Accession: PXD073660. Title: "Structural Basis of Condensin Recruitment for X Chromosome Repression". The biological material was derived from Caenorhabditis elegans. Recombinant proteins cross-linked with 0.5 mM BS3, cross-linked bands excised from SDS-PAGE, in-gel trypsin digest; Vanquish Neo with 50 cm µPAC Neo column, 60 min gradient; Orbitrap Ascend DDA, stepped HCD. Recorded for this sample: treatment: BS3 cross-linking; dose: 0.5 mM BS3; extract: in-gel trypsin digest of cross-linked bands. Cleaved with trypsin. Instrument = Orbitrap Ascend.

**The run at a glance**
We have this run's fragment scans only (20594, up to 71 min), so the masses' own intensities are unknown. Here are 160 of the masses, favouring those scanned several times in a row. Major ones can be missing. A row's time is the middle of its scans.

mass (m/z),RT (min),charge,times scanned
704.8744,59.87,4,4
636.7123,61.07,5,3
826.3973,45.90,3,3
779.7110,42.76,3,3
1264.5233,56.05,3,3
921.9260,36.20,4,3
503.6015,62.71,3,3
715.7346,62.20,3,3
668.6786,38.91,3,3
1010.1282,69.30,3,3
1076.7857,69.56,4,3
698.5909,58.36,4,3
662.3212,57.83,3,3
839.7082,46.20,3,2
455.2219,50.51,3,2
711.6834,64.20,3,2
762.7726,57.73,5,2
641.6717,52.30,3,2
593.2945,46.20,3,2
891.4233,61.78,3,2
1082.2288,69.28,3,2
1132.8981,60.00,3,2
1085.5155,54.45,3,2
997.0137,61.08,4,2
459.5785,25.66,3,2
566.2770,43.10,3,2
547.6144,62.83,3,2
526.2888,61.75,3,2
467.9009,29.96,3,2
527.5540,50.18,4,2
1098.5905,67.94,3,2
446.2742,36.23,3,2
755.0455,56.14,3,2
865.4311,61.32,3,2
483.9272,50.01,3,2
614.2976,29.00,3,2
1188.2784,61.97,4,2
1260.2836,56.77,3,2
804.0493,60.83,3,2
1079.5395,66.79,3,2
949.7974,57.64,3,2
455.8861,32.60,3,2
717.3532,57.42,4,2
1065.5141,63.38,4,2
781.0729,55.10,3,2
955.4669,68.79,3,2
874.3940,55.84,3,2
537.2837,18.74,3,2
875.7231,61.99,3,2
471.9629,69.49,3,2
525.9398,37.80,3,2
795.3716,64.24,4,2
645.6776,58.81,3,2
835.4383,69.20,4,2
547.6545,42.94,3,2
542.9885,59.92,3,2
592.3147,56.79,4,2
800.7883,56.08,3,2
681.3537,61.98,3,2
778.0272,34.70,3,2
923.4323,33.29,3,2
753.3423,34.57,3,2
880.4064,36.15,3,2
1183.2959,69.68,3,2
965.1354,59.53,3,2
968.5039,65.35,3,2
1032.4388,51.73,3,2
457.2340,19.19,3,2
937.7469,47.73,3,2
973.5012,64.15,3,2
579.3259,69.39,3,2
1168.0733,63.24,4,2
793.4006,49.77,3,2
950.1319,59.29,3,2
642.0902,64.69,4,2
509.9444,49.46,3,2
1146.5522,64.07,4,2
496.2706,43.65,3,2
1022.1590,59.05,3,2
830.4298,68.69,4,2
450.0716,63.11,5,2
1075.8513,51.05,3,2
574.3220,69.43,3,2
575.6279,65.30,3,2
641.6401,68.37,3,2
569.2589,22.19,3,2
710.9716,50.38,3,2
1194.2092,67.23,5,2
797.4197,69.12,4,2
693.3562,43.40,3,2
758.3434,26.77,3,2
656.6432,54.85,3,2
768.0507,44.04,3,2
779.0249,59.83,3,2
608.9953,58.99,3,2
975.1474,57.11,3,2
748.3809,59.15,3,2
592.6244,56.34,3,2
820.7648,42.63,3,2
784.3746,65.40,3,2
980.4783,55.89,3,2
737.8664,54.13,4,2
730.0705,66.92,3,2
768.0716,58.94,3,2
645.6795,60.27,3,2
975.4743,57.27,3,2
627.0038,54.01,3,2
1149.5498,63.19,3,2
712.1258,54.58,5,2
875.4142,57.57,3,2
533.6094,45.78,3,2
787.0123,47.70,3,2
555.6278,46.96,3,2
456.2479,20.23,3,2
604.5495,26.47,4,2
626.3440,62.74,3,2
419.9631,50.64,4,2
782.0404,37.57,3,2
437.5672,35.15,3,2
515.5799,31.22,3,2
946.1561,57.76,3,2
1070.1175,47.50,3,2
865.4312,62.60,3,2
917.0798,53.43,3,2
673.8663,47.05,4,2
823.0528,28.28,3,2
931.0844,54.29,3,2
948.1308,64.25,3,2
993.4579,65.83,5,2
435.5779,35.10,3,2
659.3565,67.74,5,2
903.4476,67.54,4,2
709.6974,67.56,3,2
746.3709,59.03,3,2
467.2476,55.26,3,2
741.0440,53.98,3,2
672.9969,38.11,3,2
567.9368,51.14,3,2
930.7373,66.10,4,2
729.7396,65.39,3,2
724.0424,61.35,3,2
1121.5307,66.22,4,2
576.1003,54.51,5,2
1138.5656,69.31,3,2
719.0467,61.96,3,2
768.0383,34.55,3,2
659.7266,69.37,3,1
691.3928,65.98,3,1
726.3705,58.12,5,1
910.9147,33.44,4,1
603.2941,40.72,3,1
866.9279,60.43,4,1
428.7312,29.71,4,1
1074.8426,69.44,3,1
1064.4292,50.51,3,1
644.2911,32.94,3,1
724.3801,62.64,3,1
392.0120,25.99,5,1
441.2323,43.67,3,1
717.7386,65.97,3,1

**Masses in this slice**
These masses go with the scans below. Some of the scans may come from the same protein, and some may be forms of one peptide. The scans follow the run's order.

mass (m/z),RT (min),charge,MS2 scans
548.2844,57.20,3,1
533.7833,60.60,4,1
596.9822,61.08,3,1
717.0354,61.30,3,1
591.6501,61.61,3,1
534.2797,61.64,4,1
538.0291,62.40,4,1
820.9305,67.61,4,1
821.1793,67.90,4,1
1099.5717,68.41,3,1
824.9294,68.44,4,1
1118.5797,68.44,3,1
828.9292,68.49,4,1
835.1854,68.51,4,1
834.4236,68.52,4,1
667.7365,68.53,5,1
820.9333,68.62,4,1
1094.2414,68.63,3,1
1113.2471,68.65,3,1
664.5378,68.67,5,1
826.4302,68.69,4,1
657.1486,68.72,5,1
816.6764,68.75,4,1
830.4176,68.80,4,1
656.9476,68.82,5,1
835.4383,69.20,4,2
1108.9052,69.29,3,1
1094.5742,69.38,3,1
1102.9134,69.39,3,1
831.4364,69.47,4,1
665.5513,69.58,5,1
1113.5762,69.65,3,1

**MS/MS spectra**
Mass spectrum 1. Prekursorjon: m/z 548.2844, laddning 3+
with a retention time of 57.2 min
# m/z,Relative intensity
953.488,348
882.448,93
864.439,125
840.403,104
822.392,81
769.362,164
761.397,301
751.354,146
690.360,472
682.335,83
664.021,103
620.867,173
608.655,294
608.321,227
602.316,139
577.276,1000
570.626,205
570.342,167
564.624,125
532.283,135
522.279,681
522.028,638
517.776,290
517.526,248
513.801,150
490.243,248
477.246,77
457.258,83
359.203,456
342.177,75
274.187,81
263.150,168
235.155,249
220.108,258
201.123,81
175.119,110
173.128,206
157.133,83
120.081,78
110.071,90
Matched peaks:
175.119	y1 +R
359.203	y3 +PS
490.243	y4 +M
577.276	y5 +S
690.360	y6 +L
761.397	y7 +A
682.335	b6
769.362	b7 +S
882.448	b8 +L
953.488	b9 +A
477.246	b9++
342.177	y3-NH3
751.354	b7-H2O
864.439	b8-H2O
173.128	int. LS-CO
201.123	int. LS
110.071	imm. H
Possible peptides:
#1 GC[+57.0215]HTLLSLALSMPSR (99%)
From: Condensin complex subunit dpy-26 (dpy-26, G5EGE9)

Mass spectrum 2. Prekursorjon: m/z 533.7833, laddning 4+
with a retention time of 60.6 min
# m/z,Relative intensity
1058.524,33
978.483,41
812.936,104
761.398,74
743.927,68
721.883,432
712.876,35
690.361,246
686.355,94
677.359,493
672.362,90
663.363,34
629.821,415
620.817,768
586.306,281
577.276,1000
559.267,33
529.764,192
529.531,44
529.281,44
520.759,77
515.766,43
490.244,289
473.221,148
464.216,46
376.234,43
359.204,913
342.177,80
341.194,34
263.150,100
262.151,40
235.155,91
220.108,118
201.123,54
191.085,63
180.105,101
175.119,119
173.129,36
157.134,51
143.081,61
Relative to scan 1, the neutral mass is about 489.27 Da heavier. The peaks in common include scan 1's y1, y3, y4, y5, y6 and y7. Shifted by that mass, divided by the ion's charge: scan 1's b9++ to 721.883 (b13++ here).
Matched peaks:
175.119	y1 +R
262.151	y2 +S
359.204	y3 +P
180.105	y3++
490.244	y4 +M
577.276	y5 +S
690.361	y6 +L
761.398	y7 +A
529.281	y14+++
263.150	b2 +[+26.0157]-VH
376.234	b3 +I
473.221	b8++
1058.524	b9 +L
529.764	b9++
586.306	b10++ +L
629.821	b11++ +S
721.883	b13++ +LA
341.194	y3-H2O
342.177	y3-NH3
559.267	y5-H2O
464.216	b8-H2O++
520.759	b9-H2O++
620.817	b11-H2O++
677.359	b12-H2O++
712.876	b13-H2O++
812.936	b15-H2O++
235.155	a2
529.531	precursor-NH3++++
173.129	int. LS-CO
201.123	int. LS
Possible peptides:
#1 [+26.0157]-VHINGC[+57.0215]HTLLSLALSMPSR (85%)
#2 none of these (15%)
From: Condensin complex subunit dpy-26 (dpy-26, G5EGE9)

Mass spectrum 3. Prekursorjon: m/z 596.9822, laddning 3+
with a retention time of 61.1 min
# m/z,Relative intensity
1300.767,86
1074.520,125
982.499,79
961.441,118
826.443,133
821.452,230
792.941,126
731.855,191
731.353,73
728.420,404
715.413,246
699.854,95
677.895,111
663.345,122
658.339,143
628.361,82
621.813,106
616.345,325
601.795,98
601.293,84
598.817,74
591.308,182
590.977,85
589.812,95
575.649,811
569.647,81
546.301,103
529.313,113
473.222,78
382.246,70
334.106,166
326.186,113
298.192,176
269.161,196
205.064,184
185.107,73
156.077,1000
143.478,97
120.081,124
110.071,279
Matched peaks:
156.077	y1 +H
269.161	y2 +L
382.246	y3 +L
529.313	y4 +F
616.345	y5 +S
715.413	y6 +V
628.361	y11++
677.895	y12++ +V
728.420	y13++ +T
792.941	y14++ +E
821.452	y15++ +G
205.064	b2 +M[+15.9949]G
334.106	b3 +E
961.441	b9
1074.520	b10 +I
621.813	b12-H2O++
575.649	precursor-CH4SO+++
590.977	precursor-H2O+++
591.308	precursor-NH3+++
110.071	imm. H
120.081	imm. F
Possible peptides:
#1 M[+15.9949]GETVRPSSIVSFLLH (99%)
From: Condensin complex subunit dpy-26 (dpy-26, G5EGE9)

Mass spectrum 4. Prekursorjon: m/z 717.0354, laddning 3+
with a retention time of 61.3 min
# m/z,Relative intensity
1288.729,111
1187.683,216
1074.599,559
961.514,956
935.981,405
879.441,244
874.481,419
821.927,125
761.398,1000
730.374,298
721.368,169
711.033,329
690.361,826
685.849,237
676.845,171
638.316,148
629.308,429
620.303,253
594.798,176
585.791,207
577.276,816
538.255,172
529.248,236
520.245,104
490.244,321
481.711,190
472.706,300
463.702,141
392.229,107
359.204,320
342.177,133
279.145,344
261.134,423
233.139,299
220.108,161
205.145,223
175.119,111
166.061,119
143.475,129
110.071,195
Matched peaks:
175.119	y1 +R
359.204	y3 +PS
490.244	y4 +M
577.276	y5 +S
690.361	y6 +L
761.398	y7 +A
874.481	y8 +L
961.514	y9 +S
1074.599	y10 +L
1187.683	y11 +L
1288.729	y12 +T
821.927	y15++ +GC[+57.0215]H
481.711	b8++
538.255	b9++ +L
594.798	b10++ +L
638.316	b11++ +S
730.374	b13++ +LA
342.177	y3-NH3
472.706	b8-H2O++
529.248	b9-H2O++
585.791	b10-H2O++
629.308	b11-H2O++
685.849	b12-H2O++
721.368	b13-H2O++
711.033	precursor-H2O+++
110.071	imm. H
Possible peptides:
#1 [+43.0058]-VHINGC[+57.0215]HTLLSLALSMPSR (35%)
#2 none of these (65%)
From: Condensin complex subunit dpy-26 (dpy-26, G5EGE9), if the peptide is right

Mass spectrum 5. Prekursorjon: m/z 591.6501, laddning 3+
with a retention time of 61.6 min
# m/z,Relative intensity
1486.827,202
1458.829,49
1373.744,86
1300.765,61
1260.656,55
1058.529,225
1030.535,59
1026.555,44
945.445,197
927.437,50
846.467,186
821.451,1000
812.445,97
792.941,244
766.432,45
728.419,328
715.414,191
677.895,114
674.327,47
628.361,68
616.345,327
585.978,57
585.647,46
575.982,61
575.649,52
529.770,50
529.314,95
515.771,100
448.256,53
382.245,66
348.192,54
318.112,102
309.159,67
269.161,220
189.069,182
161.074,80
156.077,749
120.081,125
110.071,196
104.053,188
Compared with scan 3, this peptide measures about 16.00 Da lighter. The peaks in common include scan 3's y4, y5, y6, y11++, y12++, y13++, y14++ and y15++. Shifted by that mass: scan 3's b2 to 189.069, b3 to 318.112, b9 to 945.445, b10 to 1058.529.
Matched peaks:
156.077	y1 +H
269.161	y2 +L
382.245	y3 +L
529.314	y4 +F
616.345	y5 +S
715.414	y6 +V
628.361	y11++
677.895	y12++ +V
728.419	y13++ +T
792.941	y14++ +E
821.451	y15++ +G
189.069	b2 +MG
318.112	b3 +E
674.327	b6 +TVR
945.445	b9 +PSS
1058.529	b10 +I
529.770	b10++
812.445	y15-H2O++
927.437	b9-H2O
161.074	a2
1030.535	a10
585.647	precursor-H2O+++
585.978	precursor-NH3+++
348.192	int. SFL
104.053	imm. M
110.071	imm. H
120.081	imm. F
Possible peptides:
#1 MGETVRPSSIVSFLLH (99%)
From: Condensin complex subunit dpy-26 (dpy-26, G5EGE9)

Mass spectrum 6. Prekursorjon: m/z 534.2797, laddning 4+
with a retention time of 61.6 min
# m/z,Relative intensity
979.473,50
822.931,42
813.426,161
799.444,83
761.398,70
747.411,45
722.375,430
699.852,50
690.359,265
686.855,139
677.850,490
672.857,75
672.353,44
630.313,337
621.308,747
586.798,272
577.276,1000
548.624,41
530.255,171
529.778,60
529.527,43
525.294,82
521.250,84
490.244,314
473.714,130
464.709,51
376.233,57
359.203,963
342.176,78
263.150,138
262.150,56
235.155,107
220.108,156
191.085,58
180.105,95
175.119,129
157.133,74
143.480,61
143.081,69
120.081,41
Matched peaks:
175.119	y1 +R
262.150	y2 +S
359.203	y3 +P
180.105	y3++
490.244	y4 +M
577.276	y5 +S
690.359	y6 +L
761.398	y7 +A
822.931	b15++
342.176	y3-NH3
672.353	y6-H2O
529.778	precursor-H2O++++
Possible peptides:
#1 [+27.9949]-VHINGC[+57.0215]HTLLSLALSMPSR (15%)
#2 VHINGC[+57.0215]HTLLS[+27.9949]LALSMPSR (10%)
#3 VHINGC[+57.0215]HT[+27.9949]LLSLALSMPSR (10%)
#4 none of these (65%)
From: Condensin complex subunit dpy-26 (dpy-26, G5EGE9), if the peptide is right

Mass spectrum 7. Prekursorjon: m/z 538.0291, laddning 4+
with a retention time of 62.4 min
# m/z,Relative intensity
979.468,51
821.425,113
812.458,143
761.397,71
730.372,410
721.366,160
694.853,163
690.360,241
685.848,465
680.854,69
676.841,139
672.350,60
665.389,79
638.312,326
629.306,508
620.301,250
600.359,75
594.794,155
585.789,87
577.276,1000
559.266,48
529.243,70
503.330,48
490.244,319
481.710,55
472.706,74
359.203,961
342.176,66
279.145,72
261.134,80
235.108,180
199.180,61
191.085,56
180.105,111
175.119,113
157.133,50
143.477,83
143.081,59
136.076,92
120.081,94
Relative to scan 2, this peptide measures about 16.98 Da heavier. Shared peaks include scan 2's y1, y3, y3++, y4, y5, y6 and y7. Shifted by that mass, divided by the ion's charge: that scan's b11++ to 638.312, b13++ to 730.372.
Matched peaks:
175.119	y1 +R
359.203	y3 +PS
180.105	y3++
490.244	y4 +M
577.276	y5 +S
690.360	y6 +L
761.397	y7 +A
143.081	b1 +[+43.0058]-V
638.312	b11++
694.853	b12++ +L
730.372	b13++ +A
342.176	y3-NH3
559.266	y5-H2O
672.350	y6-H2O
472.706	b8-H2O++
585.789	b10-H2O++
629.306	b11-H2O++
685.848	b12-H2O++
721.366	b13-H2O++
821.425	b15-H2O++
Possible peptides:
#1 [+43.0058]-VHINGC[+57.0215]HTLLSLALSMPSR (85%)
#2 none of these (15%)
From: Condensin complex subunit dpy-26 (dpy-26, G5EGE9)

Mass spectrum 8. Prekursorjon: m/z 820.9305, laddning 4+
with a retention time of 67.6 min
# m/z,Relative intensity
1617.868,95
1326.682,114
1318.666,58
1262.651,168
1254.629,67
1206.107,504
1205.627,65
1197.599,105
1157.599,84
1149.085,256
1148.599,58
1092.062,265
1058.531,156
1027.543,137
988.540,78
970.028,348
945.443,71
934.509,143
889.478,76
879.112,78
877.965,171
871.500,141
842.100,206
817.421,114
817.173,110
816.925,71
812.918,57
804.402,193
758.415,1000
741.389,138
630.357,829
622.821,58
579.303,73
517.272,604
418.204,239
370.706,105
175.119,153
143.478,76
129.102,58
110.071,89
Matched peaks:
175.119	y1 +R
418.204	y3 +QD
517.272	y4 +V
630.357	y5 +I
758.415	y6 +Q
871.500	y7 +L
988.540	y26+++
945.443	b9
1058.531	b10 +I
1157.599	b11 +V
579.303	b11++
622.821	b12++ +S
1617.868	b15 +FLL
877.965	b16++ +H
934.509	b17++ +I
970.028	b18++ +A
1148.599	b21++ +NEN
741.389	y6-NH3
370.706	y6-H2O++
110.071	imm. H
Possible peptides:
#1 MGETVRPSSIVSFLLHIANENNLQIVQDR (99%)
From: Condensin complex subunit dpy-26 (dpy-26, G5EGE9)

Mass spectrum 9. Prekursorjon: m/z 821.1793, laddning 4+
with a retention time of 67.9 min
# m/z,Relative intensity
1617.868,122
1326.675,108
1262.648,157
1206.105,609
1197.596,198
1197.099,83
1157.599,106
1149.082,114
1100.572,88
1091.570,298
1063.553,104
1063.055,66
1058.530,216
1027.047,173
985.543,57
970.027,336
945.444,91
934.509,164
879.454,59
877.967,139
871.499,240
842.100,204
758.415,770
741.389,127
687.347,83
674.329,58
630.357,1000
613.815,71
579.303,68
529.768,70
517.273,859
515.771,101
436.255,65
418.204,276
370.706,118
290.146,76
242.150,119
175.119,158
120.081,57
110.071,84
Against scan 8, the neutral mass is about 1.00 Da heavier. Shared peaks include scan 8's b17++, b18++, y1, y3, y4, y5, y6 and y7. Shifted by that mass, divided by the ion's charge: that scan's b21++ to 1149.082.
Matched peaks:
175.119	y1 +R
290.146	y2 +D
418.204	y3 +Q
517.273	y4 +V
630.357	y5 +I
758.415	y6 +Q
871.499	y7 +L
436.255	y7++
985.543	y8 +N
1100.572	y9 +N[+0.9840]
1063.055	y18++
674.329	b6
945.444	b9 +PSS
1058.530	b10 +I
529.768	b10++
1157.599	b11 +V
579.303	b11++
1617.868	b15
877.967	b16++ +H
934.509	b17++ +I
970.027	b18++ +A
1027.047	b19++ +N
1091.570	b20++ +E
1149.082	b21++ +N[+0.9840]
1206.105	b22++ +N
1262.648	b23++ +L
842.100	b23+++
1326.675	b24++ +Q
741.389	y6-NH3
370.706	y6-H2O++
613.815	b12-H2O++
687.347	b13-H2O++
1197.099	b22-H2O++
1197.596	b22-NH3++
242.150	int. LQ
110.071	imm. H
120.081	imm. F
1063.553	y18++ M+1
Possible peptides:
#1 MGETVRPSSIVSFLLHIANEN[+0.9840]NLQIVQDR (98%)
From: Condensin complex subunit dpy-26 (dpy-26, G5EGE9)

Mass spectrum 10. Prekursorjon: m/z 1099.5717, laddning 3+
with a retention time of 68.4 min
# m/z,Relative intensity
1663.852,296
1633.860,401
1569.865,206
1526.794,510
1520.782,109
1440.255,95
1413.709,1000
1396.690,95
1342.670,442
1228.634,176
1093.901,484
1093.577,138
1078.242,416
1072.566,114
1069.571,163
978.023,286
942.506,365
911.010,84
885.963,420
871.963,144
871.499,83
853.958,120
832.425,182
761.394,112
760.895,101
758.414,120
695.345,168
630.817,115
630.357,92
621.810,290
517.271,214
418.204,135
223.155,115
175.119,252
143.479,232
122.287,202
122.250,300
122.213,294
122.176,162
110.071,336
Against scan 8, this peptide measures about 16.00 Da heavier. Recurring here: scan 8's y1, y3, y4, y5, y6 and y7. Moved by the same mass, divided by the ion's charge: that scan's b12++ to 630.817, b15 to 1633.860, b16++ to 885.963, b17++ to 942.506, b18++ to 978.023.
Matched peaks:
175.119	y1 +R
418.204	y3 +QD
517.271	y4 +V
630.357	y5 +I
758.414	y6 +Q
871.499	y7 +L
1228.634	y10 +ENN
1342.670	y11 +N
1413.709	y12 +A
1526.794	y13 +I
1663.852	y14 +H
832.425	y14++
630.817	b12++
1520.782	b14 +FL
760.895	b14++
1633.860	b15 +L
885.963	b16++ +H
942.506	b17++ +I
978.023	b18++ +A
1440.255	b26++
1396.690	y12-NH3
621.810	b12-H2O++
695.345	b13-H2O++
1569.865	b15-CH4SO
1078.242	precursor-CH4SO+++
1093.577	precursor-H2O+++
1093.901	precursor-NH3+++
110.071	imm. H
761.394	b14++ M+1
Possible peptides:
#1 M[+15.9949]GETVRPSSIVSFLLHIANENNLQIVQDR (90%)
From: Condensin complex subunit dpy-26 (dpy-26, G5EGE9)

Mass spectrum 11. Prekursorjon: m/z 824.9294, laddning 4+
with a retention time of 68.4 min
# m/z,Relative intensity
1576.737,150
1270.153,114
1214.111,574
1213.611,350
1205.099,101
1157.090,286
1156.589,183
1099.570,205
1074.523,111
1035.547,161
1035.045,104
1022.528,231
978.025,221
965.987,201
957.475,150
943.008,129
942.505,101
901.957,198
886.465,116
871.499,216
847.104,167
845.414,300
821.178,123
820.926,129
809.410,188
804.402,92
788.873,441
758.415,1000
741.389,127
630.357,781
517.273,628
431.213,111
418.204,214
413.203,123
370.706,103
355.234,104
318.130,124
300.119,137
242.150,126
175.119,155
Same neutral mass as scan 10, in a different charge state and at about the same time. Shared peaks include that scan's b17++, b18++, y1, y3, y4, y5, y6 and y7.
Matched peaks:
175.119	y1 +R
418.204	y3 +QD
517.273	y4 +V
630.357	y5 +I
758.415	y6 +Q
871.499	y7 +L
1074.523	b10
942.505	b17++
978.025	b18++ +A
1035.045	b19++ +N
1156.589	b21++ +EN
1213.611	b22++ +N
809.410	b22+++
1270.153	b23++ +L
847.104	b23+++
741.389	y6-NH3
370.706	y6-H2O++
1205.099	b22-NH3++
1099.570	precursor+++
242.150	int. LQ
355.234	int. LQI
943.008	b17++ M+1
1035.547	b19++ M+1
1157.090	b21++ M+1
1214.111	b22++ M+1
Possible peptides:
#1 M[+15.9949]GETVRPSSIVSFLLHIANENNLQIVQDR (90%)
From: Condensin complex subunit dpy-26 (dpy-26, G5EGE9)

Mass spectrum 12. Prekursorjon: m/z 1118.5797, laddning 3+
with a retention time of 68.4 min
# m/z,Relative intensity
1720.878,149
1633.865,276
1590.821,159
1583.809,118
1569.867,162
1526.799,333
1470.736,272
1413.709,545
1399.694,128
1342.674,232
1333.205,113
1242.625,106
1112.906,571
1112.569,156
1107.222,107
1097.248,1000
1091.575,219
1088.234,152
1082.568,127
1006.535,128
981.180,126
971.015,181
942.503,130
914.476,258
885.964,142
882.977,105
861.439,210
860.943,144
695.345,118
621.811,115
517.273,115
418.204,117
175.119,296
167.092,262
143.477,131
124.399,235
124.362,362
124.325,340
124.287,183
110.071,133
Matched peaks:
175.119	y1 +R
418.204	y3 +QD
517.273	y4 +V
1342.674	y11
1413.709	y12 +A
1526.799	y13 +I
1720.878	y14 +H[+57.0215]
860.943	y14++
1633.865	b15
914.476	b16++ +H[+57.0215]
971.015	b17++ +I
1006.535	b18++ +A
1082.568	y9-NH3
1242.625	b12-H2O
621.811	b12-H2O++
695.345	b13-H2O++
1569.867	b15-CH4SO
1097.248	precursor-CH4SO+++
1112.569	precursor-H2O+++
1112.906	precursor-NH3+++
110.071	imm. H
861.439	y14++ M+1
Possible peptides:
#1 M[+15.9949]GETVRPSSIVSFLLH[+57.0215]IANENNLQIVQDR (40%)
#2 none of these (60%)
From: Condensin complex subunit dpy-26 (dpy-26, G5EGE9), if the peptide is right

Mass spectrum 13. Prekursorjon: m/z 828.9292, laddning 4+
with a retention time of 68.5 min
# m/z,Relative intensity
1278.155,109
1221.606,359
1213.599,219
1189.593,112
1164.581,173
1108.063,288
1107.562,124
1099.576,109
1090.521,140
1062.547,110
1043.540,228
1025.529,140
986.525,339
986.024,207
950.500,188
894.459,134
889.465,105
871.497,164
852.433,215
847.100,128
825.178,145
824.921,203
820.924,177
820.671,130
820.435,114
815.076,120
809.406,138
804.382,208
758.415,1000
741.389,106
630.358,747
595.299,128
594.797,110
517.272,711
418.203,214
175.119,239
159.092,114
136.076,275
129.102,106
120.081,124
Matched peaks: no ion series assigned
Possible peptides: unidentified

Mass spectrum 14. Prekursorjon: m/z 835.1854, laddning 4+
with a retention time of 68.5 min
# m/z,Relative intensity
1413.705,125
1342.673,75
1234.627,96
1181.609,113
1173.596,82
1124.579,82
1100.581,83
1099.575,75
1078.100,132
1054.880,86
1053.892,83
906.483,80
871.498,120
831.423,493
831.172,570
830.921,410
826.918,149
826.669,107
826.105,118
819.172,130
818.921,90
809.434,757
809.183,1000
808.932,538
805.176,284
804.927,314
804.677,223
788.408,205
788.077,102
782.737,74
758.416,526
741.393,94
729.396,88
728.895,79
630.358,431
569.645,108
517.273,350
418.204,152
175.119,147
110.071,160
Matched peaks:
175.119	y1 +R
418.204	y3 +QD
517.273	y4 +V
630.358	y5 +I
758.416	y6 +Q
871.498	y7 +L
1099.575	y9 +NN
1342.673	y11 +NE
1413.705	y12 +A
809.434	b15++
906.483	b16++ +H[+57.0215]
741.393	y6-NH3
110.071	imm. H
1100.581	y9 M+1
Possible peptides:
#1 MGETVRPSSIVSFLLH[+57.0215]IANENNLQIVQDR (20%)
#2 [+57.0215]-MGETVRPSSIVSFLLHIANENNLQIVQDR (10%)
#3 none of these (70%)
From: Condensin complex subunit dpy-26 (dpy-26, G5EGE9), if the peptide is right

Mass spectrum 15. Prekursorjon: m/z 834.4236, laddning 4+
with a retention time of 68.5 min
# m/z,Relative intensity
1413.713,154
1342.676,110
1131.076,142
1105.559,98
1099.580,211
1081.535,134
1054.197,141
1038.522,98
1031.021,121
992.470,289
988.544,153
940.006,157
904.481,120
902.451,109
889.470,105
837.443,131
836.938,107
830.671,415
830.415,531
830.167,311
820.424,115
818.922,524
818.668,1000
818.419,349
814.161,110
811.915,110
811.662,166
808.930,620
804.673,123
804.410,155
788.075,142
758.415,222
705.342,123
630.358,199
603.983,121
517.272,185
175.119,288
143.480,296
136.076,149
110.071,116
Matched peaks: no ion series assigned
Possible peptides: no reliable match

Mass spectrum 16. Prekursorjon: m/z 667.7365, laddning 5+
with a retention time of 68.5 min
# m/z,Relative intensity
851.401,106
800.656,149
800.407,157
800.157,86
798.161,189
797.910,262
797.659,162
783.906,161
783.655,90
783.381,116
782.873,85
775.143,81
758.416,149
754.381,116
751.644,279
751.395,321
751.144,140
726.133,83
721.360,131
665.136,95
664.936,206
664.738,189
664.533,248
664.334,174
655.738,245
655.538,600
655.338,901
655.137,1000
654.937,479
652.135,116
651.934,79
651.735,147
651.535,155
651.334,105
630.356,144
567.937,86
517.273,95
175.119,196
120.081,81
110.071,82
Matched peaks:
175.119	y1 +R
517.273	y4 +VQD
630.356	y5 +I
758.416	y6 +Q
782.873	y13++
851.401	y14++ +H
567.937	y14+++
721.360	y18+++
754.381	y19+++ +V
654.937	precursor-CH4SO^5
664.334	precursor-NH3^5
110.071	imm. H
120.081	imm. F
655.137	precursor-CH4SO^5 M+1
655.338	precursor-CH4SO^5 M+2
655.538	precursor-CH4SO^5 M+3
664.533	precursor-NH3^5 M+1
664.738	precursor-NH3^5 M+2
664.936	precursor-NH3^5 M+3
783.381	y13++ M+1
Possible peptides:
#1 M[+15.9949]GETVRPSSIVSFLLHIANENNLQIVQDR with a calcium ion in place of two protons (+37.947 Da); the site is not settled (40%)
#2 none of these (60%)
From: Condensin complex subunit dpy-26 (dpy-26, G5EGE9), if the peptide is right

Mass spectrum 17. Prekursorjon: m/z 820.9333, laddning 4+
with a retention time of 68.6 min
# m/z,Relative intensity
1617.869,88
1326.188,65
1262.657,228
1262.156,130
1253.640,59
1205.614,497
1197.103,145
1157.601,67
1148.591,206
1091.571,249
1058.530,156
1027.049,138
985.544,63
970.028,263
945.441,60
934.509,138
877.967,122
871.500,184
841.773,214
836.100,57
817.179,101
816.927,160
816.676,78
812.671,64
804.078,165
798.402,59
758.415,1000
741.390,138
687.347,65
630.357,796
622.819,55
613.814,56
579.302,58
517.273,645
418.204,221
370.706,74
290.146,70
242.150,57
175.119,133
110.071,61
Same precursor as scan 8. Recurring here: scan 8's b18++, b21++, y1, y3, y4, y5, y6 and y7.
Matched peaks:
175.119	y1 +R
290.146	y2 +D
418.204	y3 +Q
517.273	y4 +V
630.357	y5 +I
758.415	y6 +Q
871.500	y7 +L
985.544	y8 +N
945.441	b9
1058.530	b10 +I
1157.601	b11 +V
579.302	b11++
622.819	b12++ +S
1617.869	b15 +FLL
877.967	b16++ +H
934.509	b17++ +I
970.028	b18++ +A
1027.049	b19++ +N
1091.571	b20++ +E
1148.591	b21++ +N
1205.614	b22++ +N
804.078	b22+++
1262.156	b23++ +L
841.773	b23+++
1326.188	b24++ +Q
741.390	y6-NH3
370.706	y6-H2O++
613.814	b12-H2O++
687.347	b13-H2O++
1197.103	b22-NH3++
1253.640	b23-NH3++
816.676	precursor-NH3++++
242.150	int. LQ
110.071	imm. H
816.927	precursor-NH3++++ M+1
817.179	precursor-NH3++++ M+2
1262.657	b23++ M+1
Possible peptides:
#1 MGETVRPSSIVSFLLHIANENNLQIVQDR (99%)
From: Condensin complex subunit dpy-26 (dpy-26, G5EGE9)

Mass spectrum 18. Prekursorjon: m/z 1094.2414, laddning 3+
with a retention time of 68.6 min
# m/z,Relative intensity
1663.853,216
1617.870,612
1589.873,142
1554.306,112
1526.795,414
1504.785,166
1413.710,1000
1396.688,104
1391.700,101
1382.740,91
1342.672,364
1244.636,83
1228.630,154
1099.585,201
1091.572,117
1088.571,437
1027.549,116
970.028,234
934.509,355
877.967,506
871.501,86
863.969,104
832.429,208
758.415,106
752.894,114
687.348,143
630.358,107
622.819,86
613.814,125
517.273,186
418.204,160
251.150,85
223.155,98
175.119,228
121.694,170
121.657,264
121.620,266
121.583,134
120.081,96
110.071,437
The same neutral mass as scan 17, in a different charge state and at about the same time. Shared peaks include that scan's b18++, b20++, y1, y3, y4, y5, y6 and y7.
Matched peaks:
175.119	y1 +R
418.204	y3 +QD
517.273	y4 +V
630.358	y5 +I
758.415	y6 +Q
871.501	y7 +L
1099.585	y9 +NN
1228.630	y10 +E
1342.672	y11 +N
1413.710	y12 +A
1526.795	y13 +I
1663.853	y14 +H
832.429	y14++
1244.636	b12
622.819	b12++
1391.700	b13 +F
1504.785	b14 +L
752.894	b14++
1617.870	b15 +L
877.967	b16++ +H
934.509	b17++ +I
970.028	b18++ +A
1091.572	b20++ +NE
1382.740	b25++
1396.688	y12-NH3
613.814	b12-H2O++
687.348	b13-H2O++
1589.873	a15
1088.571	precursor-NH3+++
223.155	int. LH-CO
251.150	int. LH
110.071	imm. H
120.081	imm. F
Possible peptides:
#1 MGETVRPSSIVSFLLHIANENNLQIVQDR (99%)
From: Condensin complex subunit dpy-26 (dpy-26, G5EGE9)

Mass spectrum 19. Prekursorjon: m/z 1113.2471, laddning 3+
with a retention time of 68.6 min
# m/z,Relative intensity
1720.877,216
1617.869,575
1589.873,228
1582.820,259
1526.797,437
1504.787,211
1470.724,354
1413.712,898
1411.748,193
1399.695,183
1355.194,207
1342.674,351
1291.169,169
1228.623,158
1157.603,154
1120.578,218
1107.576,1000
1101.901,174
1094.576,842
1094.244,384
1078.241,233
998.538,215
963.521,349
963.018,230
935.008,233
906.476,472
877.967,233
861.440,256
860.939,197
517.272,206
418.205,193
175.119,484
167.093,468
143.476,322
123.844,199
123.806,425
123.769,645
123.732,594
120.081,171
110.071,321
Matched peaks:
175.119	y1 +R
418.205	y3 +QD
517.272	y4 +V
1228.623	y10
1342.674	y11 +N
1413.712	y12 +A
1526.797	y13 +I
1720.877	y14 +H[+57.0215]
860.939	y14++
1157.603	b11
1504.787	b14 +SFL
1617.869	b15 +L
906.476	b16++ +H[+57.0215]
963.018	b17++ +I
998.538	b18++ +A
1589.873	a15
1107.576	precursor-NH3+++
110.071	imm. H
120.081	imm. F
861.440	y14++ M+1
963.521	b17++ M+1
Possible peptides:
#1 MGETVRPSSIVSFLLH[+57.0215]IANENNLQIVQDR (40%)
#2 none of these (60%)
From: Condensin complex subunit dpy-26 (dpy-26, G5EGE9), if the peptide is right

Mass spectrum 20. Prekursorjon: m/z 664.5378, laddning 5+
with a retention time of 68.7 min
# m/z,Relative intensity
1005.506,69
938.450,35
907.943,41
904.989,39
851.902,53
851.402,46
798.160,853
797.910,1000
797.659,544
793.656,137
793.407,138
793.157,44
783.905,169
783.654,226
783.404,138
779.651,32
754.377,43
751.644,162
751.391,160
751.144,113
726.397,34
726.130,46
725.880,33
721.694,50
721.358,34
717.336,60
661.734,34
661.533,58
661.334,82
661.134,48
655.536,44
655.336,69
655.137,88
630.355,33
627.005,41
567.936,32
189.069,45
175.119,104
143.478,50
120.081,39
Matched peaks:
175.119	y1 +R
630.355	y5
851.402	y14++
567.936	y14+++
907.943	y15++ +L
721.358	y18+++ +SFL
754.377	y19+++ +V
189.069	b2 +MG
661.134	precursor-NH3^5
120.081	imm. F
661.334	precursor-NH3^5 M+1
661.533	precursor-NH3^5 M+2
661.734	precursor-NH3^5 M+3
721.694	y18+++ M+1
851.902	y14++ M+1
Possible peptides:
#1 MGETVRPSSIVSFLLHIANENNLQIVQDR and a calcium ion in place of two protons (+37.947 Da), position not fixed by the fragments (40%)
#2 none of these (60%)
From: Condensin complex subunit dpy-26 (dpy-26, G5EGE9), if the peptide is right

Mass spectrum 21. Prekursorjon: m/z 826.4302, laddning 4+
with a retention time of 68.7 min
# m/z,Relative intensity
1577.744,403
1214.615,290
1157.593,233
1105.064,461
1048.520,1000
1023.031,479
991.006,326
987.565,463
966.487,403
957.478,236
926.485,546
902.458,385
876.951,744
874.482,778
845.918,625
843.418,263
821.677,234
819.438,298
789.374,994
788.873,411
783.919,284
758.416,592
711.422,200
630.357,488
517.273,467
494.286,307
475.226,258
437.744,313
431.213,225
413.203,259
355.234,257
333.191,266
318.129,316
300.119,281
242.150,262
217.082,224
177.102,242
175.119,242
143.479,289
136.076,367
Matched peaks:
175.119	y1 +R
517.273	y4 +VQD
630.357	y5 +I
758.416	y6 +Q
843.418	y14++
1157.593	b11
Possible peptides:
#1 MGETVRPSSIVSFLLHIANENNLQIVQDR with a sodium ion in place of a proton (+21.982 Da) (unlocalised) (40%)
#2 none of these (60%)
From: Condensin complex subunit dpy-26 (dpy-26, G5EGE9), if the peptide is right

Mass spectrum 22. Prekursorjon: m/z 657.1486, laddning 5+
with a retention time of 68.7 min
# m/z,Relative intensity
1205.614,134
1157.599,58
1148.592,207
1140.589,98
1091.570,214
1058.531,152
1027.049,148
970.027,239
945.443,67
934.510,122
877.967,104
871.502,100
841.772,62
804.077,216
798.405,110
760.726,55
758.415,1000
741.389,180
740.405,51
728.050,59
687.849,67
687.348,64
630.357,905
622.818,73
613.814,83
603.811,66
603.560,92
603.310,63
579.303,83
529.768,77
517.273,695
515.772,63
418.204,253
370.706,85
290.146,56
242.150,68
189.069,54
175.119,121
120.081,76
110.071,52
Matched peaks:
175.119	y1 +R
290.146	y2 +D
418.204	y3 +Q
517.273	y4 +V
630.357	y5 +I
758.415	y6 +Q
871.502	y7 +L
189.069	b2 +MG
945.443	b9
1058.531	b10 +I
529.768	b10++
1157.599	b11 +V
579.303	b11++
622.818	b12++ +S
877.967	b16++
934.510	b17++ +I
970.027	b18++ +A
1027.049	b19++ +N
1091.570	b20++ +E
728.050	b20+++
1148.592	b21++ +N
1205.614	b22++ +N
804.077	b22+++
841.772	b23+++ +L
740.405	y6-H2O
741.389	y6-NH3
370.706	y6-H2O++
613.814	b12-H2O++
687.348	b13-H2O++
242.150	int. LQ
110.071	imm. H
120.081	imm. F
687.849	b13-H2O++ M+1
Possible peptides:
#1 MGETVRPSSIVSFLLHIANENNLQIVQDR as its M+1 isotope (99%)
From: Condensin complex subunit dpy-26 (dpy-26, G5EGE9)

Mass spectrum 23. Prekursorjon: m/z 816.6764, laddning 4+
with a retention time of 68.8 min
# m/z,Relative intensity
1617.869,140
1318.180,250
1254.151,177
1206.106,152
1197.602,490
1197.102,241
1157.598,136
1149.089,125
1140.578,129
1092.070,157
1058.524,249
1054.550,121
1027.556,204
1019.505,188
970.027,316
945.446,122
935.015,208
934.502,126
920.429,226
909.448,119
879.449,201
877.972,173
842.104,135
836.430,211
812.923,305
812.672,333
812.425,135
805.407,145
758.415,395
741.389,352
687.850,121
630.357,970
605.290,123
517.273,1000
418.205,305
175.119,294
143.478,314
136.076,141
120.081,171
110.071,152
Matched peaks:
175.119	y1 +R
418.205	y3 +QD
517.273	y4 +V
630.357	y5 +I
758.415	y6 +Q
945.446	b9
1058.524	b10 +I
1157.598	b11 +V
1617.869	b15
877.972	b16++ +H
934.502	b17++ +I
970.027	b18++ +A
1197.102	b22++
741.389	y6-NH3
1140.578	b11-NH3
812.425	precursor-NH3++++
110.071	imm. H
120.081	imm. F
812.672	precursor-NH3++++ M+1
812.923	precursor-NH3++++ M+2
1197.602	b22++ M+1
Possible peptides:
#1 MGETVRPSSIVSFLLHIAN[-17.0265]ENNLQIVQDR (15%)
#2 MGETVRPSSIVSFLLHIANENN[-17.0265]LQIVQDR (10%)
#3 MGETVRPSSIVSFLLHIANEN[-17.0265]NLQIVQDR (10%)
#4 none of these (65%)
From: Condensin complex subunit dpy-26 (dpy-26, G5EGE9), if the peptide is right

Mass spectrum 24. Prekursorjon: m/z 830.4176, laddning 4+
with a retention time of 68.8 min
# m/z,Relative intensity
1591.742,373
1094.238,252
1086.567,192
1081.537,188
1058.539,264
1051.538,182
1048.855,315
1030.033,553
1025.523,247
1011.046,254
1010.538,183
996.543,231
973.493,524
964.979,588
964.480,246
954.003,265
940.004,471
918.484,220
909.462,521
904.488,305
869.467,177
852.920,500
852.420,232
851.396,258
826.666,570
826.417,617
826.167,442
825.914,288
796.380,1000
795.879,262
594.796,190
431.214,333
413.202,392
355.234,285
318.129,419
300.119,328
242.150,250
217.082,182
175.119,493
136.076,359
Matched peaks:
175.119	y1 +R
851.396	y14++
964.480	y16++ +LL
1081.537	y18++ +SF
1058.539	b10
1048.855	b28+++
869.467	b16-NH3++
825.914	precursor-H2O++++
826.167	precursor-NH3++++
826.417	precursor-NH3++++ M+1
826.666	precursor-NH3++++ M+2
Possible peptides:
#1 MGETVRPSSIVSFLLHIANENNLQIVQDR, carrying a calcium ion in place of two protons (+37.947 Da) at an undetermined site (35%)
#2 none of these (65%)
From: Condensin complex subunit dpy-26 (dpy-26, G5EGE9), if the peptide is right

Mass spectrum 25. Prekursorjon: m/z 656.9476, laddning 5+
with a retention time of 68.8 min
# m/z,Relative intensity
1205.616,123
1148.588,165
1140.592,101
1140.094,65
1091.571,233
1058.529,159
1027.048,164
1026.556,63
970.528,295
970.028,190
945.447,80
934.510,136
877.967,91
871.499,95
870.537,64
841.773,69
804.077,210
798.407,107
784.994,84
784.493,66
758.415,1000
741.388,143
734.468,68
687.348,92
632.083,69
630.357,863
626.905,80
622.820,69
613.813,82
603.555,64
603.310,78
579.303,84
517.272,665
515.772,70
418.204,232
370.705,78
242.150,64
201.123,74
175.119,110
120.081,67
Same neutral mass as scan 18, at another charge and at about the same time. Shared peaks include that scan's b18++, b20++, y1, y3, y4, y5, y6 and y7.
Matched peaks:
175.119	y1 +R
418.204	y3 +QD
517.272	y4 +V
630.357	y5 +I
758.415	y6 +Q
871.499	y7 +L
945.447	b9
1058.529	b10 +I
579.303	b11++ +V
622.820	b12++ +S
877.967	b16++
934.510	b17++ +I
970.028	b18++ +A
1027.048	b19++ +N
1091.571	b20++ +E
1148.588	b21++ +N
1205.616	b22++ +N
804.077	b22+++
841.773	b23+++ +L
741.388	y6-NH3
370.705	y6-H2O++
613.813	b12-H2O++
687.348	b13-H2O++
201.123	int. TV
242.150	int. LQ
120.081	imm. F
970.528	b18++ M+1
Possible peptides:
#1 MGETVRPSSIVSFLLHIANENNLQIVQDR (99%)
From: Condensin complex subunit dpy-26 (dpy-26, G5EGE9)

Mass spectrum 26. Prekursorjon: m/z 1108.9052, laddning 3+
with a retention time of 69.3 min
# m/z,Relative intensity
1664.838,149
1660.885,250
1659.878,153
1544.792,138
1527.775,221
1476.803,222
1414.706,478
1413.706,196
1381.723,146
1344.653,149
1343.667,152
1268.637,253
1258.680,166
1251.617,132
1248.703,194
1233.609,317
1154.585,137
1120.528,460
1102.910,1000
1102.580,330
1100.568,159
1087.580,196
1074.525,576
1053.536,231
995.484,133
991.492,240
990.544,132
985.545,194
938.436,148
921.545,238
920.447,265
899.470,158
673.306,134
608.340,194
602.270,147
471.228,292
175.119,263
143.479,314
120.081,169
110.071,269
Matched peaks:
175.119	y1 +R
985.545	y8
1413.706	y12
1074.525	b10
673.306	b6-NH3
1102.910	precursor-H2O+++
110.071	imm. H
120.081	imm. F
Possible peptides:
#1 M[+15.9949]GETVRPSSIVS[+27.9949]FLLHIANENNLQIVQDR (30%)
#2 none of these (70%)
From: Condensin complex subunit dpy-26 (dpy-26, G5EGE9), if the peptide is right

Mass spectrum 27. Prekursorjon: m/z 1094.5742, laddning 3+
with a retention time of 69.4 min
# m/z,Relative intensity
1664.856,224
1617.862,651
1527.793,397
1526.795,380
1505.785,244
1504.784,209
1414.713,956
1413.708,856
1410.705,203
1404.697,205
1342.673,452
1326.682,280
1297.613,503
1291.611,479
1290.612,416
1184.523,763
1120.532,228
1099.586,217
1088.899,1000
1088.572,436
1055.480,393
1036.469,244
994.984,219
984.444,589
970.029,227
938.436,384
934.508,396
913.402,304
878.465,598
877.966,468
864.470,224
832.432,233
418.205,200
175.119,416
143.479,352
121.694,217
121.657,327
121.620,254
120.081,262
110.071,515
Matched peaks:
175.119	y1 +R
418.205	y3 +QD
1099.586	y9
1342.673	y11 +NE
1413.708	y12 +A
1526.795	y13 +I
832.432	y14++ +H
1504.784	b14
1617.862	b15 +L
877.966	b16++ +H
934.508	b17++ +I
970.029	b18++ +A
1088.572	precursor-NH3+++
110.071	imm. H
120.081	imm. F
878.465	b16++ M+1
1088.899	precursor-NH3+++ M+1
1414.713	y12 M+1
1505.785	b14 M+1
1527.793	y13 M+1
Possible peptides:
#1 MGETVRPSSIVSFLLHIANENNLQIVQDR as its M+1 isotope (90%)
From: Condensin complex subunit dpy-26 (dpy-26, G5EGE9)

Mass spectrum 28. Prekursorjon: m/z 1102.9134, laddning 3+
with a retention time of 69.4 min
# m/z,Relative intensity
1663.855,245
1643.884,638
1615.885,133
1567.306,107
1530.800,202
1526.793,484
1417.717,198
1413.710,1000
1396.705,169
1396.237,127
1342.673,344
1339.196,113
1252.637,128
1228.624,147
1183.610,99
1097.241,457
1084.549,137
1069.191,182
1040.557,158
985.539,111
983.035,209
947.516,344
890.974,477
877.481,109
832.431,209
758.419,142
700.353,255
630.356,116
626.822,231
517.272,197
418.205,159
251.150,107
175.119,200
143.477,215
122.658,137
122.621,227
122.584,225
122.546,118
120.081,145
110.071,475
Matched peaks:
175.119	y1 +R
418.205	y3 +QD
517.272	y4 +V
630.356	y5 +I
758.419	y6 +Q
985.539	y8 +NL
1228.624	y10 +EN
1342.673	y11 +N
1413.710	y12 +A
1526.793	y13 +I
1663.855	y14 +H
832.431	y14++
1084.549	b10
1183.610	b11 +V
1417.717	b13 +SF
1530.800	b14 +L
1643.884	b15 +L
890.974	b16++ +H
947.516	b17++ +I
983.035	b18++ +A
1339.196	b24++
1252.637	b12-H2O
626.822	b12-H2O++
1615.885	a15
1097.241	precursor-NH3+++
251.150	int. LH
110.071	imm. H
120.081	imm. F
Possible peptides:
#1 [+26.0157]-MGETVRPSSIVSFLLHIANENNLQIVQDR (35%)
#2 none of these (65%)
From: Condensin complex subunit dpy-26 (dpy-26, G5EGE9), if the peptide is right

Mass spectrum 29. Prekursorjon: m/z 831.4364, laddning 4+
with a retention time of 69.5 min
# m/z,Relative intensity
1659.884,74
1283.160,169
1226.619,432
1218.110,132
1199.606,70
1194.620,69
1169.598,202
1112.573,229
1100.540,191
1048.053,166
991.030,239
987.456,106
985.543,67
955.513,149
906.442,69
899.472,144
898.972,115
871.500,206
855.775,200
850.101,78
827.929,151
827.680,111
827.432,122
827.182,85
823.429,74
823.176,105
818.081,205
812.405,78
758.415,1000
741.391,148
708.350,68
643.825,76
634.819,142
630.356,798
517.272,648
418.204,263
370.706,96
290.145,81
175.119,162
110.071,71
Matched peaks: no ion series assigned
Possible peptides: unidentified

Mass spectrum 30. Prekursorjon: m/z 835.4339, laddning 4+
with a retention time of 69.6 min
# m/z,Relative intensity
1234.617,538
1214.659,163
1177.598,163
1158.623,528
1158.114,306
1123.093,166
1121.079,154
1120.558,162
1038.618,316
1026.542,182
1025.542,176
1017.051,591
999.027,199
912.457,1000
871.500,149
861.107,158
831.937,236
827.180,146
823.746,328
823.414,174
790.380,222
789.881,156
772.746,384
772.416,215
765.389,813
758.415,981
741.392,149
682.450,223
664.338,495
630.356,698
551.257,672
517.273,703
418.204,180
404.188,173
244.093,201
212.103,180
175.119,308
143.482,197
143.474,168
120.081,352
Matched peaks: no ion series assigned
Possible peptides: none found

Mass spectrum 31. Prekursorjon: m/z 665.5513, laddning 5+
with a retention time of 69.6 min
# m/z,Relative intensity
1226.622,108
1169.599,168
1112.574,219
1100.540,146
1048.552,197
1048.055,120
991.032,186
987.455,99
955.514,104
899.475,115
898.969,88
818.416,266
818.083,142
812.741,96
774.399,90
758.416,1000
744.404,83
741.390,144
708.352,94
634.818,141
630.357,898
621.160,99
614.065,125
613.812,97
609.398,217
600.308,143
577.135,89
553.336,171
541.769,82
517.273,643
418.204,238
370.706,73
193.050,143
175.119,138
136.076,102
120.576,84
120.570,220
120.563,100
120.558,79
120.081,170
Matched peaks: no ion series assigned
Possible peptides: none found

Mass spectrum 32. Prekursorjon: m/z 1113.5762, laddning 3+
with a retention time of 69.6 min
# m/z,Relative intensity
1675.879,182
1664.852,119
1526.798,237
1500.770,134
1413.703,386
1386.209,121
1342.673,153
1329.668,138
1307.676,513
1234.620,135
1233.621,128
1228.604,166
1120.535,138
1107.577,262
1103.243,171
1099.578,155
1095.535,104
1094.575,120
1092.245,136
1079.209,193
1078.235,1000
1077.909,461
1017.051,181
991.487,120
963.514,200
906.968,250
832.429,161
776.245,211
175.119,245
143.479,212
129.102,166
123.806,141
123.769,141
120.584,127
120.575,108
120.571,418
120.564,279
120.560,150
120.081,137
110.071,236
Matched peaks: no ion series assigned
Possible peptides: none found

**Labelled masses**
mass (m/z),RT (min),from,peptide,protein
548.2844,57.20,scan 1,GC[+57.0215]HTLLSLALSMPSR,dpy-26
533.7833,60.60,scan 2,[+26.0157]-VHINGC[+57.0215]HTLLSLALSMPSR,dpy-26
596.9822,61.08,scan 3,M[+15.9949]GETVRPSSIVSFLLH,dpy-26
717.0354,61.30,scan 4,[+43.0058]-VHINGC[+57.0215]HTLLSLALSMPSR (only a guess),"dpy-26, if the peptide is right"
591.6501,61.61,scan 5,MGETVRPSSIVSFLLH,dpy-26
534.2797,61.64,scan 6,[+27.9949]-VHINGC[+57.0215]HTLLSLALSMPSR (only a guess),"dpy-26, if the peptide is right"
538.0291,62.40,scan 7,[+43.0058]-VHINGC[+57.0215]HTLLSLALSMPSR,dpy-26
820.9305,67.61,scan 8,MGETVRPSSIVSFLLHIANENNLQIVQDR,dpy-26
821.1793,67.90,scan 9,MGETVRPSSIVSFLLHIANEN[+0.9840]NLQIVQDR,dpy-26
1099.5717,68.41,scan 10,M[+15.9949]GETVRPSSIVSFLLHIANENNLQIVQDR,dpy-26
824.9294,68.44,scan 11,M[+15.9949]GETVRPSSIVSFLLHIANENNLQIVQDR,dpy-26
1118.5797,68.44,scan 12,M[+15.9949]GETVRPSSIVSFLLH[+57.0215]IANENNLQIVQDR (only a guess),"dpy-26, if the peptide is right"
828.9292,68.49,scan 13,no label,-
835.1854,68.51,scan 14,MGETVRPSSIVSFLLH[+57.0215]IANENNLQIVQDR (only a guess),"dpy-26, if the peptide is right"
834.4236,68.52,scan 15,no label,-
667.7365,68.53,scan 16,M[+15.9949]GETVRPSSIVSFLLHIANENNLQIVQDR + a calcium ion in place of two protons (+37.947 Da) (site open) (only a guess),"dpy-26, if the peptide is right"
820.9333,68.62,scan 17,MGETVRPSSIVSFLLHIANENNLQIVQDR,dpy-26
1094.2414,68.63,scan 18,MGETVRPSSIVSFLLHIANENNLQIVQDR,dpy-26
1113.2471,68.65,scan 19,MGETVRPSSIVSFLLH[+57.0215]IANENNLQIVQDR (only a guess),"dpy-26, if the peptide is right"
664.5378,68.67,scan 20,MGETVRPSSIVSFLLHIANENNLQIVQDR with a calcium ion in place of two protons (+37.947 Da); the site is not settled (only a guess),"dpy-26, if the peptide is right"
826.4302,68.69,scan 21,"MGETVRPSSIVSFLLHIANENNLQIVQDR, carrying a sodium ion in place of a proton (+21.982 Da) at an undetermined site (only a guess)","dpy-26, if the peptide is right"
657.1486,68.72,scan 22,MGETVRPSSIVSFLLHIANENNLQIVQDR as its M+1 isotope,dpy-26
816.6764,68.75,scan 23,MGETVRPSSIVSFLLHIAN[-17.0265]ENNLQIVQDR (only a guess),"dpy-26, if the peptide is right"
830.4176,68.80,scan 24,MGETVRPSSIVSFLLHIANENNLQIVQDR + a calcium ion in place of two protons (+37.947 Da) (site open) (only a guess),"dpy-26, if the peptide is right"
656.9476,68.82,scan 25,MGETVRPSSIVSFLLHIANENNLQIVQDR,dpy-26
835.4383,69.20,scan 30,no label,-
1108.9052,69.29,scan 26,M[+15.9949]GETVRPSSIVS[+27.9949]FLLHIANENNLQIVQDR (only a guess),"dpy-26, if the peptide is right"
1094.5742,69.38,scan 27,MGETVRPSSIVSFLLHIANENNLQIVQDR as its M+1 isotope,dpy-26
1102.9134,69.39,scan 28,[+26.0157]-MGETVRPSSIVSFLLHIANENNLQIVQDR (only a guess),"dpy-26, if the peptide is right"
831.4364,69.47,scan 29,no label,-
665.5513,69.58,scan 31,no label,-
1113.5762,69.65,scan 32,no label,-

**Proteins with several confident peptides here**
- Scans 1, 2, 3, 5, 7, 8, 9, 10, 11, 17, 18, 22, 25 and 27: 4 peptides of Condensin complex subunit dpy-26 (dpy-26, G5EGE9). These scans cover residues 1124-1171 of its 1263 residues. Scans 4, 6, 12, 14, 16, 19, 20, 21, 23, 24, 26 and 28 may belong here too.